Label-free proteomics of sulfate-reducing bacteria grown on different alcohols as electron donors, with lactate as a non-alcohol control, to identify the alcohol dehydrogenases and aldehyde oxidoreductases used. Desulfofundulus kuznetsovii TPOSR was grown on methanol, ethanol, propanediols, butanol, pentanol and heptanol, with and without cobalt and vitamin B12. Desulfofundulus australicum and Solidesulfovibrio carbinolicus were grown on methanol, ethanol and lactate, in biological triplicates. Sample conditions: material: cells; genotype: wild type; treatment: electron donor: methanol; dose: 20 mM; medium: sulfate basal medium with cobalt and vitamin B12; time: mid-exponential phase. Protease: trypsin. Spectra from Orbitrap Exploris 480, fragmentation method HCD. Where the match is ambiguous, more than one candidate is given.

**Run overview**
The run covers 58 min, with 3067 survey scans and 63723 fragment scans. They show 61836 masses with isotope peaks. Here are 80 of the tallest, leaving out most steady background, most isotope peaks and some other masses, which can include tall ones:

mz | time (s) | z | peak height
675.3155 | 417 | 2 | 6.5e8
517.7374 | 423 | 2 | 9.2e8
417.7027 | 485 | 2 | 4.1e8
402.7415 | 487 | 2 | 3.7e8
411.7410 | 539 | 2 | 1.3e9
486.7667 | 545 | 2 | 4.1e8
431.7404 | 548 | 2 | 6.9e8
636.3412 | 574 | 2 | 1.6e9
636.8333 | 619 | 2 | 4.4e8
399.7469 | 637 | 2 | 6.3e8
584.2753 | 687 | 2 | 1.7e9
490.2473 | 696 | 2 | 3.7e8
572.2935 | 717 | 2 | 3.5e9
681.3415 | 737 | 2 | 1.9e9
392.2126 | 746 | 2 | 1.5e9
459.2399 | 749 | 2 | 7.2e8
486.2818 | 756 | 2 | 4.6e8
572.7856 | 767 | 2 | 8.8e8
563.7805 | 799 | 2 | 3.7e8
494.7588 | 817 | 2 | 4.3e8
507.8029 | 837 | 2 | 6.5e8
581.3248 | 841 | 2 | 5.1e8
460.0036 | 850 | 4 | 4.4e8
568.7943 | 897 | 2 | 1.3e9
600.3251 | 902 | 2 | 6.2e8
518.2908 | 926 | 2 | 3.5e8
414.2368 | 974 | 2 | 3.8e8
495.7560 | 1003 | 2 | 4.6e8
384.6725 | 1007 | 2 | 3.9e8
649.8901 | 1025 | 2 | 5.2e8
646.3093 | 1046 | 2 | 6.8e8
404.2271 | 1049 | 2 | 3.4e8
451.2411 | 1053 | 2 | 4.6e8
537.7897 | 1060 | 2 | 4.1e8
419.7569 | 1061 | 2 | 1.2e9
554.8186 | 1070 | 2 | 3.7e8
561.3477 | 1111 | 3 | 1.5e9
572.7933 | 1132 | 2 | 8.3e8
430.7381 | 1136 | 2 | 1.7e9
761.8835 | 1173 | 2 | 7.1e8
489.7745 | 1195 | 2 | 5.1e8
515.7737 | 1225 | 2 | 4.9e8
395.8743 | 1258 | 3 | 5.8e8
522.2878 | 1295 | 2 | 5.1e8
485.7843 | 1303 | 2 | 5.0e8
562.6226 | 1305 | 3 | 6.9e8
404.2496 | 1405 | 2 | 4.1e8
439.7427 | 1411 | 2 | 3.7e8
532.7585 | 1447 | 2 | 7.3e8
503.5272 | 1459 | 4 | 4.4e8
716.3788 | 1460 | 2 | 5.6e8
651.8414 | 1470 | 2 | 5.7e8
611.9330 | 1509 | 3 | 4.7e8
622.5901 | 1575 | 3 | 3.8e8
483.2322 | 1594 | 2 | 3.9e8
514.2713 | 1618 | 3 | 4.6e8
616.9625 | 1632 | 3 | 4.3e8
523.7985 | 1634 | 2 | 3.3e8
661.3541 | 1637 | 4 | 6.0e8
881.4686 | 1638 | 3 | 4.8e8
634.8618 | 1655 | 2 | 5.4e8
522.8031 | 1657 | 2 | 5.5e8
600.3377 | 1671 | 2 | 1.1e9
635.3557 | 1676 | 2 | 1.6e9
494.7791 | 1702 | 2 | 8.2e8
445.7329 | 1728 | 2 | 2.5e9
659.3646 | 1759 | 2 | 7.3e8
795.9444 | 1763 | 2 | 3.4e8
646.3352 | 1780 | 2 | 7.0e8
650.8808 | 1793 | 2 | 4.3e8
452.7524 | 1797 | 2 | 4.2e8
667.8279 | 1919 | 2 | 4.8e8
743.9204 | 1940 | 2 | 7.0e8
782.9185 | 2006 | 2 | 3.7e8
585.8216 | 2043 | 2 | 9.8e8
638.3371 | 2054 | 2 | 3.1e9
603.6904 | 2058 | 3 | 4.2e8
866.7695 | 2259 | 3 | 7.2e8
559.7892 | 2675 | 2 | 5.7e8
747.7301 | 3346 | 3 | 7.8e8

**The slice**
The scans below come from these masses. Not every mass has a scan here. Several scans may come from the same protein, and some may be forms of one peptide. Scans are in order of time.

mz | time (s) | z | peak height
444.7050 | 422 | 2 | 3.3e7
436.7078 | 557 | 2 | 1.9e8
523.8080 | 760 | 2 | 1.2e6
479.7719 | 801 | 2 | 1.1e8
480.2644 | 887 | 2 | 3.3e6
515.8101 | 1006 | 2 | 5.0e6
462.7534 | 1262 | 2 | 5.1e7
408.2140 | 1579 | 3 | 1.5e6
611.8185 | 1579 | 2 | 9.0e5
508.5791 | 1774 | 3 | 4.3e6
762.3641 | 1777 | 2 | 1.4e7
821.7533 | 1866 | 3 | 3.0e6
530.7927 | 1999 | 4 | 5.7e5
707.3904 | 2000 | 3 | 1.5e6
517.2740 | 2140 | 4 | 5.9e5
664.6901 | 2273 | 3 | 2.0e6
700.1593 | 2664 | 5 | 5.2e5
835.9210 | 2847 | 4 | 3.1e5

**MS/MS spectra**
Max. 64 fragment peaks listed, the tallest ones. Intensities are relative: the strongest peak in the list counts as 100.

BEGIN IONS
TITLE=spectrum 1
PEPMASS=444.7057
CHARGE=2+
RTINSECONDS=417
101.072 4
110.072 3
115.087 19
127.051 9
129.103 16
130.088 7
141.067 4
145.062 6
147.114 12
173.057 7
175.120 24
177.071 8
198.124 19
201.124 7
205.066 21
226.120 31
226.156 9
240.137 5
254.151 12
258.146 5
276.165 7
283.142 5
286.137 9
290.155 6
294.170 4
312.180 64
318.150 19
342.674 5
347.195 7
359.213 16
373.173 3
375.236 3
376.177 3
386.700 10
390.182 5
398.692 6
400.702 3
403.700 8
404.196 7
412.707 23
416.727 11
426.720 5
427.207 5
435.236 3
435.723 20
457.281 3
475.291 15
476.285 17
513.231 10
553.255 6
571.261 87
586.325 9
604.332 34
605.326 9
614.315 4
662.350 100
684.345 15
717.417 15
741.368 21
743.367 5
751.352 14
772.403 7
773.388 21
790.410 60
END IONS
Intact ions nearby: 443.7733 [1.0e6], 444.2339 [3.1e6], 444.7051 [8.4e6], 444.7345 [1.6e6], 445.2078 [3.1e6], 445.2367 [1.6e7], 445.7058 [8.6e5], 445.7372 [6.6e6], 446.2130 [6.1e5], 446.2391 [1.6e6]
Peak assignments:
mz,ion
175.120,y1
312.180,y2
427.207,y3
571.261,y5
286.137,y5 2+
684.345,y6
342.674,y6 2+
741.368,y7
205.066,b2
318.150,b3
294.170,y2-H2O
553.255,y5-H2O
141.067,b2-CH4SO
254.151,b3-CH4SO
513.231,b6-CH4SO
177.071,a2
290.155,a3
412.707,p-CH4SO 2+
240.137,internal IGS-H2O
258.146,internal IGS
373.173,internal IGSD
110.072,imm. H
Best match: M(ox)GIGSDHR
Match confidence: 99%
Lower-ranked matches: nothing close

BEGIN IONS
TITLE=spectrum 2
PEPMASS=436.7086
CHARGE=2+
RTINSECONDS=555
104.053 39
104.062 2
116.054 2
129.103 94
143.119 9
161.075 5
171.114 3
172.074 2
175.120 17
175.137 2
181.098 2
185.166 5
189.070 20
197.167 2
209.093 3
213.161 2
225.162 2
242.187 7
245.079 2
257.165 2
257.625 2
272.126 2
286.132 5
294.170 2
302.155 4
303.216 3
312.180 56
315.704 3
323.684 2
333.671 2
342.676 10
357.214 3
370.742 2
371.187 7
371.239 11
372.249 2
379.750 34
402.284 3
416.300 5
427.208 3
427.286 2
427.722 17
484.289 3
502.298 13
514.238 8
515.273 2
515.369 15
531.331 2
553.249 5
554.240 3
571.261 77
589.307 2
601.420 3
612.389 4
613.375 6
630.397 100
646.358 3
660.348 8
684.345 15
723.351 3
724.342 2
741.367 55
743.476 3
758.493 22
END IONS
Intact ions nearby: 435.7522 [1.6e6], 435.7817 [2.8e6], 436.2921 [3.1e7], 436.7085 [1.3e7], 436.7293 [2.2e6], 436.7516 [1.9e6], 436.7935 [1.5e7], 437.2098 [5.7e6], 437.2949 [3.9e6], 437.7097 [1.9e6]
Relative to scan 1, the neutral mass is about 15.99 Da lighter. The peaks in common include that scan's y1, y2, y3, y5, y5 2+, y6, y6 2+ and y7. Moved by the same mass: scan 1's b2 to 189.070, b3 to 302.155.
Peak assignments:
mz,ion
175.120,y1
312.180,y2
427.208,y3
514.238,y4
257.625,y4 2+
571.261,y5
286.132,y5 2+
684.345,y6
342.676,y6 2+
741.367,y7
371.187,y7 2+
189.070,b2
302.155,b3
294.170,y2-H2O
553.249,y5-H2O
554.240,y5-NH3
333.671,y6-H2O 2+
723.351,y7-H2O
724.342,y7-NH3
161.075,a2
143.119,internal GI-CO
171.114,internal GI
104.053,imm. M
Best match: MGIGSDHR
Match confidence: 99%
Lower-ranked matches: nothing close

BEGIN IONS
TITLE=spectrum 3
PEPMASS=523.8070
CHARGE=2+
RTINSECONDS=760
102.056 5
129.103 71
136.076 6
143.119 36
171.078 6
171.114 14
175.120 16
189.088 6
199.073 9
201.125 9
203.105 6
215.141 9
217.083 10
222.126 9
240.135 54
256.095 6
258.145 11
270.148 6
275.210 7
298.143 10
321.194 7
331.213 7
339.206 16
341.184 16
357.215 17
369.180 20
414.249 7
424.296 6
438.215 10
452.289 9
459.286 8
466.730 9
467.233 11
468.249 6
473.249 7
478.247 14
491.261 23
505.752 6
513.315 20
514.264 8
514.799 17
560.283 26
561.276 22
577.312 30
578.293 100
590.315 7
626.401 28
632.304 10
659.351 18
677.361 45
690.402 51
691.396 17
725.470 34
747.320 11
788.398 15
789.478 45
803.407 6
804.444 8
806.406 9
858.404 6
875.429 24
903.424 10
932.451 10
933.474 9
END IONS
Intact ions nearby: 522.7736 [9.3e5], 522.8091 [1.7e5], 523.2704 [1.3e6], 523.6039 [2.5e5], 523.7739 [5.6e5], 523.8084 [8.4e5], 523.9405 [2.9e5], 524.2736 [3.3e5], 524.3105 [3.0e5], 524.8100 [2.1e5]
Peak assignments:
mz,ion
175.120,y1
331.213,y3
478.247,y4
577.312,y5
690.402,y6
789.478,y7
459.286,y8 2+
258.145,b2
357.215,b3
414.249,y4-CH4SO
513.315,y5-CH4SO
560.283,y5-NH3
626.401,y6-CH4SO
725.470,y7-CH4SO
240.135,b2-H2O
339.206,b3-H2O
452.289,b4-H2O
102.056,a1
514.799,p-H2O 2+
Best match: EKVIVM(ox)GVR
Match confidence: 99%
Lower-ranked matches: nothing close

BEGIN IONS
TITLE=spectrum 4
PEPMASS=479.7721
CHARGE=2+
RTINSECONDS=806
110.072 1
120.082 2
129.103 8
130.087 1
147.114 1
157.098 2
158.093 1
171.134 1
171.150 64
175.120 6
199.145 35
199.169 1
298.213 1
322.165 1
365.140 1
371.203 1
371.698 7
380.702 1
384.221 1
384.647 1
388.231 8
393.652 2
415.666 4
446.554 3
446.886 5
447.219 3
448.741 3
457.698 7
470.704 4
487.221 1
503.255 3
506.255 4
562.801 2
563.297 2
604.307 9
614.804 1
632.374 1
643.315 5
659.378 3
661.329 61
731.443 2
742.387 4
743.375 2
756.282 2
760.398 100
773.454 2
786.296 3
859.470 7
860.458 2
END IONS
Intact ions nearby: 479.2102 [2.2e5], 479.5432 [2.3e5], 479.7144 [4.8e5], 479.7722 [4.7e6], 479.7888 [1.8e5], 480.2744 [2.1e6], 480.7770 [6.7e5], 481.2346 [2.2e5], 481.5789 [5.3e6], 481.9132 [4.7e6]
Peak assignments:
mz,ion
175.120,y1
388.231,y3
503.255,y4
604.307,y5
661.329,y6
760.398,y7
380.702,y7 2+
859.470,y8
199.145,b2
298.213,b3
158.093,y1-NH3
371.203,y3-NH3
643.315,y6-H2O
322.165,y6-H2O 2+
742.387,y7-H2O
743.375,y7-NH3
371.698,y7-H2O 2+
171.150,a2
129.103,internal VG-CO
157.098,internal VG
Best match: VVVGTDNVR
Match confidence: 99%
Lower-ranked matches: nothing close

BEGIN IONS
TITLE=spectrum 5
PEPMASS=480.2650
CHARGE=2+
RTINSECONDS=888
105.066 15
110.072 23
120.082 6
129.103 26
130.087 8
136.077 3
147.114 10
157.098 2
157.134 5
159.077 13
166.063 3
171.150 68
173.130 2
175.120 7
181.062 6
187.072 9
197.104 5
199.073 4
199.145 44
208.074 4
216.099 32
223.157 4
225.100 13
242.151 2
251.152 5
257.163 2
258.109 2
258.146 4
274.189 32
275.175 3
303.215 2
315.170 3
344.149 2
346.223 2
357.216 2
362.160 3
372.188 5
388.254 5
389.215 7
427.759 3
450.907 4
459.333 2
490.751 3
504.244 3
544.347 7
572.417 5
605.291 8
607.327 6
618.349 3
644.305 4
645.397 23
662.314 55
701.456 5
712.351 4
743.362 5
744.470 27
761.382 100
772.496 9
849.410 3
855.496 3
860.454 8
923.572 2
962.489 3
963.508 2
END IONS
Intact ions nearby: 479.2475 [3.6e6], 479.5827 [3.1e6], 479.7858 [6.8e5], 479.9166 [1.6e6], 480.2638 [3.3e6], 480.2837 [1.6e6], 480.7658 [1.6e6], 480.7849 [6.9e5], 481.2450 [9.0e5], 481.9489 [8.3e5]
Against scan 4, this peptide measures about 0.99 Da heavier. The peaks in common include that scan's b2 and y1. Moved by the same mass: that scan's y3 to 389.215, y4 to 504.244, y5 to 605.291, y6 to 662.314, y7 to 761.382.
Peak assignments:
mz,ion
175.120,y1
274.189,y2
389.215,y3
504.244,y4
605.291,y5
662.314,y6
761.382,y7
860.454,y8
199.145,b2
257.163,y2-NH3
372.188,y3-NH3
644.305,y6-H2O
171.150,a2
129.103,internal VG-CO
157.098,internal VG
159.077,internal GT
258.146,internal VGT
357.216,internal VVGT
Best match: VVVGTDN(deam)VR
Match confidence: 98%
Lower-ranked matches: nothing close

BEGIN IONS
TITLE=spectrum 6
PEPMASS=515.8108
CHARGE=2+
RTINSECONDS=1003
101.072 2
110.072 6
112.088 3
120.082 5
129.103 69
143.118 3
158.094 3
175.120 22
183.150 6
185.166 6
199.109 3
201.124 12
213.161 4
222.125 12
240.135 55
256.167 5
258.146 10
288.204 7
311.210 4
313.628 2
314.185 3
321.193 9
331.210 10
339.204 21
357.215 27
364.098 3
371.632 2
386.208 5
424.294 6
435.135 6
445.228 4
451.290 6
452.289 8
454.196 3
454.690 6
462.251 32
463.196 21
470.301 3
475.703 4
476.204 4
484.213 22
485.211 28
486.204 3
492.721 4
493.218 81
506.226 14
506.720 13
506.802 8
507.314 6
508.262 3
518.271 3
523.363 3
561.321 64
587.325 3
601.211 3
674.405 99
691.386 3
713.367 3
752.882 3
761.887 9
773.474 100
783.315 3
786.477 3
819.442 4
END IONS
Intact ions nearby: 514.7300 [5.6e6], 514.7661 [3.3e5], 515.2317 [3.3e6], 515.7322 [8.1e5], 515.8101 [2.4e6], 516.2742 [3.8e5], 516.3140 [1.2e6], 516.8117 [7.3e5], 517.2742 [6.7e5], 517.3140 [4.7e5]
Compared with scan 3, this peptide measures about 15.99 Da lighter. Shared peaks include scan 3's b2, b3, y1 and y3. Shifted by that mass, divided by the ion's charge: scan 3's y4 to 462.251, y5 to 561.321, y6 to 674.405, y7 to 773.474, y8 2+ to 451.290.
Peak assignments:
mz,ion
175.120,y1
331.210,y3
462.251,y4
561.321,y5
674.405,y6
773.474,y7
451.290,y8 2+
258.146,b2
357.215,b3
470.301,b4
158.094,y1-NH3
314.185,y3-NH3
445.228,y4-NH3
240.135,b2-H2O
339.204,b3-H2O
452.289,b4-H2O
506.802,p-H2O 2+
185.166,internal VI-CO
213.161,internal VI
112.088,imm. R-NH3
Best match: EKVIVMGVR
Match confidence: 99%
Lower-ranked matches: nothing close

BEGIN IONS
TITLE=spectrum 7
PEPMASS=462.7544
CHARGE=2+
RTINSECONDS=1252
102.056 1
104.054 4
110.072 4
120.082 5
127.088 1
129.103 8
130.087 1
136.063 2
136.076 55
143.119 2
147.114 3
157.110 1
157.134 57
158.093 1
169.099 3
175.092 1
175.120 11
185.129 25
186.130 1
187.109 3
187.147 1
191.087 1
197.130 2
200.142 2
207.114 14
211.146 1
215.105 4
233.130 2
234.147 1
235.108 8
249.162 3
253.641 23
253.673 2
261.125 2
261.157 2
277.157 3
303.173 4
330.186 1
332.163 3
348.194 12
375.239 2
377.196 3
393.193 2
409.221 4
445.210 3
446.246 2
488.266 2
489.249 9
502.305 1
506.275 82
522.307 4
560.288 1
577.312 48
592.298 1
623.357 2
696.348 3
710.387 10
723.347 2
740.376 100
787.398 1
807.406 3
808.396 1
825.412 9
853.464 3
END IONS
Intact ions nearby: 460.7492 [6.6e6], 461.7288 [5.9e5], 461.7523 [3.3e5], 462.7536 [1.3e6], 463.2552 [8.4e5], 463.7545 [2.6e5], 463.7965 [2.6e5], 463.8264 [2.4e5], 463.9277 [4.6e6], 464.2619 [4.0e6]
Peak assignments:
mz,ion
175.120,y1
409.221,y3
506.275,y4
253.641,y4 2+
577.312,y5
740.376,y6
853.464,y7
185.129,b2
348.194,b3
157.110,y1-H2O
158.093,y1-NH3
488.266,y4-H2O
489.249,y4-NH3
560.288,y5-NH3
723.347,y6-NH3
330.186,b3-H2O
157.134,a2
169.099,internal AP
207.114,internal YA-CO
233.130,internal PY-CO
235.108,internal YA
249.162,internal LY-CO
261.125,internal PY
277.157,internal LY
332.163,internal YAP
136.076,imm. Y
Best match: ALYAPYAR
Match confidence: 99%
Lower-ranked matches: nothing close

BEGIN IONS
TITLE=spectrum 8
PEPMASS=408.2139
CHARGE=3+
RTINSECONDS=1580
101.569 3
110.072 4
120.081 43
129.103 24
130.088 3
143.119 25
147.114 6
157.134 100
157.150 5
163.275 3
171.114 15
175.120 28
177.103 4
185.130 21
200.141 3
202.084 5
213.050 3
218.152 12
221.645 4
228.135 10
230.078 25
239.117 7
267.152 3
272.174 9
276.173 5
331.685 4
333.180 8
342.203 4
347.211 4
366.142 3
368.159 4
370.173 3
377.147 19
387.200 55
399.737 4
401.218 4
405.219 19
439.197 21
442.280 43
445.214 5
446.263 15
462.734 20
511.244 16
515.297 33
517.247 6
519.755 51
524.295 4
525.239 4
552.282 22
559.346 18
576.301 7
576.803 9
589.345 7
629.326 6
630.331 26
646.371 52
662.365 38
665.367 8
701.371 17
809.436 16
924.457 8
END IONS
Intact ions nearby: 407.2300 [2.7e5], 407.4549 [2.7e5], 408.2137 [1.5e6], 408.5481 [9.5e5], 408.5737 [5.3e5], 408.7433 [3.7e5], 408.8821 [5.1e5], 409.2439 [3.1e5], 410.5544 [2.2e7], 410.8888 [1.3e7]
Peak assignments:
mz,ion
175.120,y1
387.200,y3
515.297,y4
662.365,y5
331.685,y5 2+
809.436,y6
405.219,y6 2+
924.457,y7
462.734,y7 2+
519.755,y8 2+
576.301,y9 2+
185.130,b2
370.173,y3-NH3
511.244,y8-NH3 2+
157.134,a2
200.141,internal IN-CO
202.084,internal ND-CO
228.135,internal IN
230.078,internal ND
276.173,internal FK
377.147,internal NDF
120.081,imm. F
576.803,y9 2+ M+1
Best match: AINDFFKPDR
Match confidence: 99%
Lower-ranked matches: nothing close

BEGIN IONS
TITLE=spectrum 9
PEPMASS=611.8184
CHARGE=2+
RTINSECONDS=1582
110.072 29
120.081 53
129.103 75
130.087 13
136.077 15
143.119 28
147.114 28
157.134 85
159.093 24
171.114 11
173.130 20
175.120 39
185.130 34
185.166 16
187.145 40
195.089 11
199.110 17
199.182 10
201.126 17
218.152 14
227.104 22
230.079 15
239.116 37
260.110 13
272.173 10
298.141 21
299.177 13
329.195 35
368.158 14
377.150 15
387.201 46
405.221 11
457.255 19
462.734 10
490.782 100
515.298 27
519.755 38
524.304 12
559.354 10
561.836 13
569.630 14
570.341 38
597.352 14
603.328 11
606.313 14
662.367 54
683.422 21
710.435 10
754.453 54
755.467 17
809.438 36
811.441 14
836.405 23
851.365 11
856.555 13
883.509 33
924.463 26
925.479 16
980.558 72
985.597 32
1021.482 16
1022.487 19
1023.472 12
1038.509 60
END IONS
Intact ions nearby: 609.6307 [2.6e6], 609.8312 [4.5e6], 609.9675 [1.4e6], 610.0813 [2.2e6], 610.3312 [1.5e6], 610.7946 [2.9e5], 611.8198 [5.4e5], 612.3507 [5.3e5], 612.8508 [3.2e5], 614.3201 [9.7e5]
The same neutral mass as scan 8, at another charge and at about the same time. The peaks in common include scan 8's y3, y4, y5, y6, y6 2+, y7, y7 2+ and y8 2+.
Peak assignments:
mz,ion
175.120,y1
387.201,y3
515.298,y4
662.367,y5
809.438,y6
405.221,y6 2+
924.463,y7
462.734,y7 2+
1038.509,y8
519.755,y8 2+
185.130,b2
299.177,b3
1021.482,y8-NH3
157.134,a2
377.150,internal NDF
120.081,imm. F
1022.487,y8-NH3 M+1
Best match: AINDFFKPDR
Match confidence: 99%
Lower-ranked matches: nothing close

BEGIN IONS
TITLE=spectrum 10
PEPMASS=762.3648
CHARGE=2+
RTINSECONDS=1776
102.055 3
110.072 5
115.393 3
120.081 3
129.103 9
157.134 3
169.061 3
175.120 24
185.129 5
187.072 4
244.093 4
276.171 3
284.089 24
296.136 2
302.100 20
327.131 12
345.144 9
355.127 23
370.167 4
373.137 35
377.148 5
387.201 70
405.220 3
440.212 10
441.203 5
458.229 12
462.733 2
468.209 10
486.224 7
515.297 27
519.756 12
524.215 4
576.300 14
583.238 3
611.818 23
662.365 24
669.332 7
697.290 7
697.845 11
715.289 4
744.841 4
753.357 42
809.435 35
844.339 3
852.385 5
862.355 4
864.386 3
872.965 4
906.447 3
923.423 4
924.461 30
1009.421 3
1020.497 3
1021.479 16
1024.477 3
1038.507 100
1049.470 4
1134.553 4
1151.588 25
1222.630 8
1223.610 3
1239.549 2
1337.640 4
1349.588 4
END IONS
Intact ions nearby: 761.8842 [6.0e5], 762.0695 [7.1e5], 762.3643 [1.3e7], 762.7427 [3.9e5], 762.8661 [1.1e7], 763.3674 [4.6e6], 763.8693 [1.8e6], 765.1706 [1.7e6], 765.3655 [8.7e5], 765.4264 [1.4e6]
Against scan 9, the neutral mass is about 301.09 Da heavier. The peaks in common include scan 9's y4, y5, y6, y6 2+, y7, y7 2+, y8 and y8 2+. Moved by the same mass: that scan's b2 to 486.224 (b5 here).
Peak assignments:
mz,ion
175.120,y1
387.201,y3
515.297,y4
662.365,y5
809.435,y6
405.220,y6 2+
924.461,y7
462.733,y7 2+
1038.507,y8
519.756,y8 2+
1151.588,y9
576.300,y9 2+
1222.630,y10
611.818,y10 2+
669.332,y11 2+
697.845,y12 2+
187.072,b2
302.100,b3
373.137,b4
486.224,b5
715.289,b7
862.355,b8
1009.421,b9
906.447,y7-H2O
1020.497,y8-H2O
1021.479,y8-NH3
1134.553,y9-NH3
169.061,b2-H2O
284.089,b3-H2O
355.127,b4-H2O
468.209,b5-H2O
583.238,b6-NH3
102.055,a1
345.144,a4
458.229,a5
753.357,p-H2O 2+
157.134,internal AI-CO
185.129,internal AI
244.093,internal GDA
276.171,internal FK
377.148,internal NDF
524.215,internal NDFF
120.081,imm. F
Best match: EGDAINDFFKPDR
Match confidence: 99%
Lower-ranked matches: nothing close

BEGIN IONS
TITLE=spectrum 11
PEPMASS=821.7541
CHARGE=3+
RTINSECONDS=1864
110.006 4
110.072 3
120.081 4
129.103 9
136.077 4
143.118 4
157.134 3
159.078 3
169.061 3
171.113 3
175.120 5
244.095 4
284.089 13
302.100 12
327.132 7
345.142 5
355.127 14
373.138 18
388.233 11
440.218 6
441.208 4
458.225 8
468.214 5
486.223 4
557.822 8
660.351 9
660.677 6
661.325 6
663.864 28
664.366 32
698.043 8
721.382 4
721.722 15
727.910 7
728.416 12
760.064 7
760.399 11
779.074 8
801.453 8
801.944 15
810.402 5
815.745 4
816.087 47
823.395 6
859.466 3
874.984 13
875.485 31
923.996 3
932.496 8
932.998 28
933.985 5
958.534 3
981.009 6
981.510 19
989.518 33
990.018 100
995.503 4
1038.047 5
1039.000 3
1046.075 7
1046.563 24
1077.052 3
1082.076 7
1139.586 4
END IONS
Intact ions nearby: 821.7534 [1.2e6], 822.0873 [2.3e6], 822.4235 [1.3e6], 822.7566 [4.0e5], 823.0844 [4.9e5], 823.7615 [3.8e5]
Relative to scan 10, the neutral mass is about 939.53 Da heavier. The peaks in common include scan 10's b3, b4, b5 and y1. Moved by the same mass, divided by the ion's charge: scan 10's y6 2+ to 874.984 (y15 2+ here), y7 2+ to 932.496 (y16 2+ here), y8 2+ to 989.518 (y17 2+ here).
Peak assignments:
mz,ion
175.120,y1
388.233,y3
661.325,y6
760.399,y7
859.466,y8
958.534,y9
557.822,y10 2+
663.864,y12 2+
727.910,y13 2+
801.453,y14 2+
874.984,y15 2+
932.496,y16 2+
989.518,y17 2+
302.100,b3
373.138,b4
486.223,b5
169.061,b2-H2O
284.089,b3-H2O
355.127,b4-H2O
468.214,b5-H2O
159.078,a2
345.142,a4
458.225,a5
815.745,p-H2O 3+
244.095,internal GDA
120.081,imm. F
664.366,y12 2+ M+1
728.416,y13 2+ M+1
Best match: EGDAINDFFKPDRVVVGTDNVR
Match confidence: 99%
Lower-ranked matches: nothing close

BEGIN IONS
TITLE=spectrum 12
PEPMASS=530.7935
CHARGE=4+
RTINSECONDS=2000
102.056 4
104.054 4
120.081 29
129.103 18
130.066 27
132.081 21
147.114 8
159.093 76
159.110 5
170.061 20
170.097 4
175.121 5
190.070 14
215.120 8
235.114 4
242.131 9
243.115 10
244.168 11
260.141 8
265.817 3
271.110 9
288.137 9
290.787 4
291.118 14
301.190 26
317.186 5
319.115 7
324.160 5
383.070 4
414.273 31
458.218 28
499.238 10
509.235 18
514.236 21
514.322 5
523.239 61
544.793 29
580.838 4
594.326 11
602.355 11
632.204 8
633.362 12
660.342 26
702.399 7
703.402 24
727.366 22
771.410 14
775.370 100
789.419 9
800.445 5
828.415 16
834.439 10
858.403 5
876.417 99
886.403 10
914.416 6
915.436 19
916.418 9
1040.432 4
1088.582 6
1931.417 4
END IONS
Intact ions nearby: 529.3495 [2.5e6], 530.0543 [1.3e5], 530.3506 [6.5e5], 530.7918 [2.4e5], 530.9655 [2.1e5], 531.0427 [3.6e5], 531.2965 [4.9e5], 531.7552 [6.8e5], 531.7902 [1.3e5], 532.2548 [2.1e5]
Peak assignments:
mz,ion
147.114,y1
633.362,y5
317.186,y5 2+
834.439,y7
1088.582,b9
544.793,b9 2+
594.326,b10 2+
129.103,y1-H2O
260.141,y4-NH3 2+
102.056,imm. E
120.081,imm. F
Best match: KRGELIEFDVVSNPEFLK
Match confidence: 90%
Lower-ranked matches: nothing close

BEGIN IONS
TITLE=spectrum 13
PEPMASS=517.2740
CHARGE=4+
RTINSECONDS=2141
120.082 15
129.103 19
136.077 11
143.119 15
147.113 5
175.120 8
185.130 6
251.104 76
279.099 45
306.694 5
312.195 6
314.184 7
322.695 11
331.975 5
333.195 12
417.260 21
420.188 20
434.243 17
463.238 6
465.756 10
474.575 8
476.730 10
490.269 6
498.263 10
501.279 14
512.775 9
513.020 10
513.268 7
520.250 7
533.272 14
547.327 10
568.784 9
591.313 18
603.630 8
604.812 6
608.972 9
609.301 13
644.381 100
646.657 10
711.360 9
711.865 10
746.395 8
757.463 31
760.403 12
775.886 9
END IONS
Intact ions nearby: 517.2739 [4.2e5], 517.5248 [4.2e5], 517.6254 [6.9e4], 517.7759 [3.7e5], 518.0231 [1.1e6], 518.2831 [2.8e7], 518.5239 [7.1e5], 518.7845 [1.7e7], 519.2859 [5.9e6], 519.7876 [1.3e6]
Peak assignments:
mz,ion
175.120,y1
417.260,y3
760.403,y6
465.756,y8 2+
501.279,y9 2+
608.972,y16 3+
646.657,y17 3+
420.188,b7 2+
476.730,b8 2+
533.272,b9 2+
568.784,b10 2+
711.360,b13 2+
775.886,b14 2+
314.184,y5-H2O 2+
512.775,p-H2O 4+
513.020,p-NH3 4+
120.082,imm. F
513.268,p-NH3 4+ M+1
609.301,y16 3+ M+1
711.865,b13 2+ M+1
Best match: KIGFEPELLAAVDEVNKR + a calcium ion in place of two protons (+37.947 Da) (site open)
Match confidence: 90%
Lower-ranked matches: nothing close

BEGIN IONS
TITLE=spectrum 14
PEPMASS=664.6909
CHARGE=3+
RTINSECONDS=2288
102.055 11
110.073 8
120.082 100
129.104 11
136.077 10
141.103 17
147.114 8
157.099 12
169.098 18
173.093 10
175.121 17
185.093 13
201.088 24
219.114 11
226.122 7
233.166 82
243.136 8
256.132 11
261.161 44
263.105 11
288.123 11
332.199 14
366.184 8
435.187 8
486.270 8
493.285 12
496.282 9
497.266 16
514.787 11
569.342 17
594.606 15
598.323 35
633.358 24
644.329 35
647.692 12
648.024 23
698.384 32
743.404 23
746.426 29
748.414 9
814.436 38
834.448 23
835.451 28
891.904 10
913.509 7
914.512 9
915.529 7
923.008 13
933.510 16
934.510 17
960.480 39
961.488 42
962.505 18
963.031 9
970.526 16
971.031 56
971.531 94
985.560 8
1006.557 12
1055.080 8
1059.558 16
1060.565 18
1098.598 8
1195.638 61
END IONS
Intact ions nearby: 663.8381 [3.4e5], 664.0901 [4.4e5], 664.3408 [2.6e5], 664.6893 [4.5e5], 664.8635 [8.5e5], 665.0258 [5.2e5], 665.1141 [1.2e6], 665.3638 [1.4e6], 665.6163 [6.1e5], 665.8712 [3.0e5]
Relative to scan 12, the neutral mass is about 128.09 Da lighter. Shared peaks include scan 12's y1, y5 and y7. Shifted by that mass: that scan's b9 to 960.480 (b8 here).
Peak assignments:
mz,ion
147.114,y1
633.358,y5
834.448,y7
933.510,y8
569.342,b5
698.384,b6
960.480,b8
1059.558,b9
129.104,y1-H2O
102.055,imm. E
120.082,imm. F
934.510,y8 M+1
961.488,b8 M+1
1060.565,b9 M+1
Best match: RGELIEFDVVSNPEFLK
Match confidence: 90%
Lower-ranked matches: nothing close
Likely co-fragmented peptide: LFAESPAPGILDHLPQGVAVFNAHR (4+, m/z 664.86): y1 175.121, b2 261.161, b3 332.199, y5 644.329, y7 814.436, y8 913.509, y9 970.526, y11 1195.638

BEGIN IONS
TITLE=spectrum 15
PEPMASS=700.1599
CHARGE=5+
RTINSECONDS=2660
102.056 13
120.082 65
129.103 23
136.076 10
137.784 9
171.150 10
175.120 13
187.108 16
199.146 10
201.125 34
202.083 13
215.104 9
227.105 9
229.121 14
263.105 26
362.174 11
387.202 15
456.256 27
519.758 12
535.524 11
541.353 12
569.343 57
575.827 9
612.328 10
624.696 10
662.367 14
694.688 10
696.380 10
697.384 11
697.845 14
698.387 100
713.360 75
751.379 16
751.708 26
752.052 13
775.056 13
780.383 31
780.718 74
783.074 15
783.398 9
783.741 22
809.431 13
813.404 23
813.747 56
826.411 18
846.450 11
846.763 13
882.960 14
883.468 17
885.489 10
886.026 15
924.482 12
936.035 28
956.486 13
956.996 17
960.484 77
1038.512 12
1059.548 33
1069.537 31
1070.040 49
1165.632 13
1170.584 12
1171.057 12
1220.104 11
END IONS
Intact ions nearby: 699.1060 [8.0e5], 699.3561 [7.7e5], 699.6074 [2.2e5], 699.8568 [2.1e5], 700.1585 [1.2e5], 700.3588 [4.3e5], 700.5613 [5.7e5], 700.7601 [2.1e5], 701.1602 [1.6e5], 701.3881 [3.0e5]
Relative to scan 14, this peptide measures about 1504.71 Da heavier. The peaks in common include scan 14's b5, b6, b8 and b9.
Peak assignments:
mz,ion
175.120,y1
387.202,y3
662.367,y5
809.431,y6
1038.512,y8
519.758,y8 2+
697.845,y12 2+
826.411,y14 2+
882.960,y15 2+
956.486,y16 2+
1069.537,y18 2+
713.360,y18 3+
751.379,y19 3+
780.383,y20 3+
813.404,y21 3+
456.256,b4
569.343,b5
698.387,b6
960.484,b8
1059.548,b9
541.353,a5
171.150,internal VV-CO
187.108,internal VS
199.146,internal VV
202.083,internal SN
215.104,internal DV
227.105,internal PE
263.105,internal FD
362.174,internal FDV
102.056,imm. E
120.082,imm. F
751.708,y19 3+ M+1
780.718,y20 3+ M+1
883.468,y15 2+ M+1
1070.040,y18 2+ M+1
Best match: RGELIEFDVVSNPEFLKEGDAINDFFKPDR
Match confidence: 99%
Lower-ranked matches: nothing close

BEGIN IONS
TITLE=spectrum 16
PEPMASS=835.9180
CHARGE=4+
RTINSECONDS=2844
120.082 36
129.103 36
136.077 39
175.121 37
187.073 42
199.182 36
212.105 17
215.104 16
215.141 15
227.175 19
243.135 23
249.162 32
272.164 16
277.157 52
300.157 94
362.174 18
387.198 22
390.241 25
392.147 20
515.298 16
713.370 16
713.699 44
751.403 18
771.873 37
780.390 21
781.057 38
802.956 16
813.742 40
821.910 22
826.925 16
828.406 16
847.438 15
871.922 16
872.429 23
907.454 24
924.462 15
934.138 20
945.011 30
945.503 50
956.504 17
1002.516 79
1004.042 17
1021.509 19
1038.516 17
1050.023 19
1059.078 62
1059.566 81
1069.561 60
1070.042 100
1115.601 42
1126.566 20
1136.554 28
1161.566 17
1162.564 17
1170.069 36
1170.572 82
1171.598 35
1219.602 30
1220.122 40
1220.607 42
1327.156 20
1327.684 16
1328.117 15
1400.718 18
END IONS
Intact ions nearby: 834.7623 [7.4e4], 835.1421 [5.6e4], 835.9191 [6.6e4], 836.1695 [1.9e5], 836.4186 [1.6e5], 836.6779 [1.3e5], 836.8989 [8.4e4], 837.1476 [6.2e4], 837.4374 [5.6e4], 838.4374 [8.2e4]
Compared with scan 15, this peptide measures about 156.12 Da lighter. Shared peaks include that scan's y1, y3, y8, y16 2+, y18 2+, y18 3+ and y20 3+.
Peak assignments:
mz,ion
175.121,y1
387.198,y3
515.298,y4
924.462,y7
1038.516,y8
956.504,y16 2+
1069.561,y18 2+
713.370,y18 3+
1126.566,y19 2+
1170.069,y20 2+
780.390,y20 3+
1219.602,y21 2+
187.073,b2
300.157,b3
1002.516,b9
907.454,y7-NH3
1161.566,y20-NH3 2+
272.164,a3
362.174,internal FDV
392.147,internal EFD
120.082,imm. F
1170.572,y20 2+ M+1
Best match: GELIEFDVVSNPEFLKEGDAINDFFKPDR
Match confidence: 90%
Lower-ranked matches: nothing close

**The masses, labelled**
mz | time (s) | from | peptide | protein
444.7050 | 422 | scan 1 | M(ox)GIGSDHR | UDP-glucose 6-dehydrogenase (A0A4P6I2H5)
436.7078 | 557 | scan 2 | MGIGSDHR | UDP-glucose 6-dehydrogenase (A0A4P6I2H5)
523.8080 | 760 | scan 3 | EKVIVM(ox)GVR | UDP-glucose 6-dehydrogenase (A0A4P6I2H5)
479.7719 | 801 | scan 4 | VVVGTDNVR | UDP-glucose 6-dehydrogenase (A0A4P6I2H5)
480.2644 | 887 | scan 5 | VVVGTDN(deam)VR | UDP-glucose 6-dehydrogenase (A0A4P6I2H5)
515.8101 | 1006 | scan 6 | EKVIVMGVR | UDP-glucose 6-dehydrogenase (A0A4P6I2H5)
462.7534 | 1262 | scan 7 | ALYAPYAR | UDP-glucose 6-dehydrogenase (A0A4P6I2H5)
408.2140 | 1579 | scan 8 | AINDFFKPDR | UDP-glucose 6-dehydrogenase (A0A4P6I2H5)
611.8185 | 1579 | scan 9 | AINDFFKPDR | UDP-glucose 6-dehydrogenase (A0A4P6I2H5)
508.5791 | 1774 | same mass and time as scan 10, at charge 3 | EGDAINDFFKPDR | UDP-glucose 6-dehydrogenase (A0A4P6I2H5)
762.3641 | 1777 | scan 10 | EGDAINDFFKPDR | UDP-glucose 6-dehydrogenase (A0A4P6I2H5)
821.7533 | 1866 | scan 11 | EGDAINDFFKPDRVVVGTDNVR | UDP-glucose 6-dehydrogenase (A0A4P6I2H5)
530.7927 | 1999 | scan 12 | KRGELIEFDVVSNPEFLK | UDP-glucose 6-dehydrogenase (A0A4P6I2H5)
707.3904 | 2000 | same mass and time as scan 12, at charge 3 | KRGELIEFDVVSNPEFLK | UDP-glucose 6-dehydrogenase (A0A4P6I2H5)
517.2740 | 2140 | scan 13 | KIGFEPELLAAVDEVNKR plus a calcium ion in place of two protons (+37.947 Da), site not determined | UDP-glucose 6-dehydrogenase (A0A4P6I2H5)
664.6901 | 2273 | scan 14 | RGELIEFDVVSNPEFLK | UDP-glucose 6-dehydrogenase (A0A4P6I2H5)
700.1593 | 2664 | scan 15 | RGELIEFDVVSNPEFLKEGDAINDFFKPDR | UDP-glucose 6-dehydrogenase (A0A4P6I2H5)
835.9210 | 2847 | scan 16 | GELIEFDVVSNPEFLKEGDAINDFFKPDR | UDP-glucose 6-dehydrogenase (A0A4P6I2H5)

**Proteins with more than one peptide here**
- Scans 1, 2, 3, 4, 5, 6, 7, 8, 9, 10, 11, 12, 13, 14, 15 and 16: 12 peptides of UDP-glucose 6-dehydrogenase (C3Y92_12650, A0A4P6I2H5, Solidesulfovibrio carbinolicus). These scans cover residues 140-179, 186-193, 196-204, 243-250 and 280-297 of its 446 residues.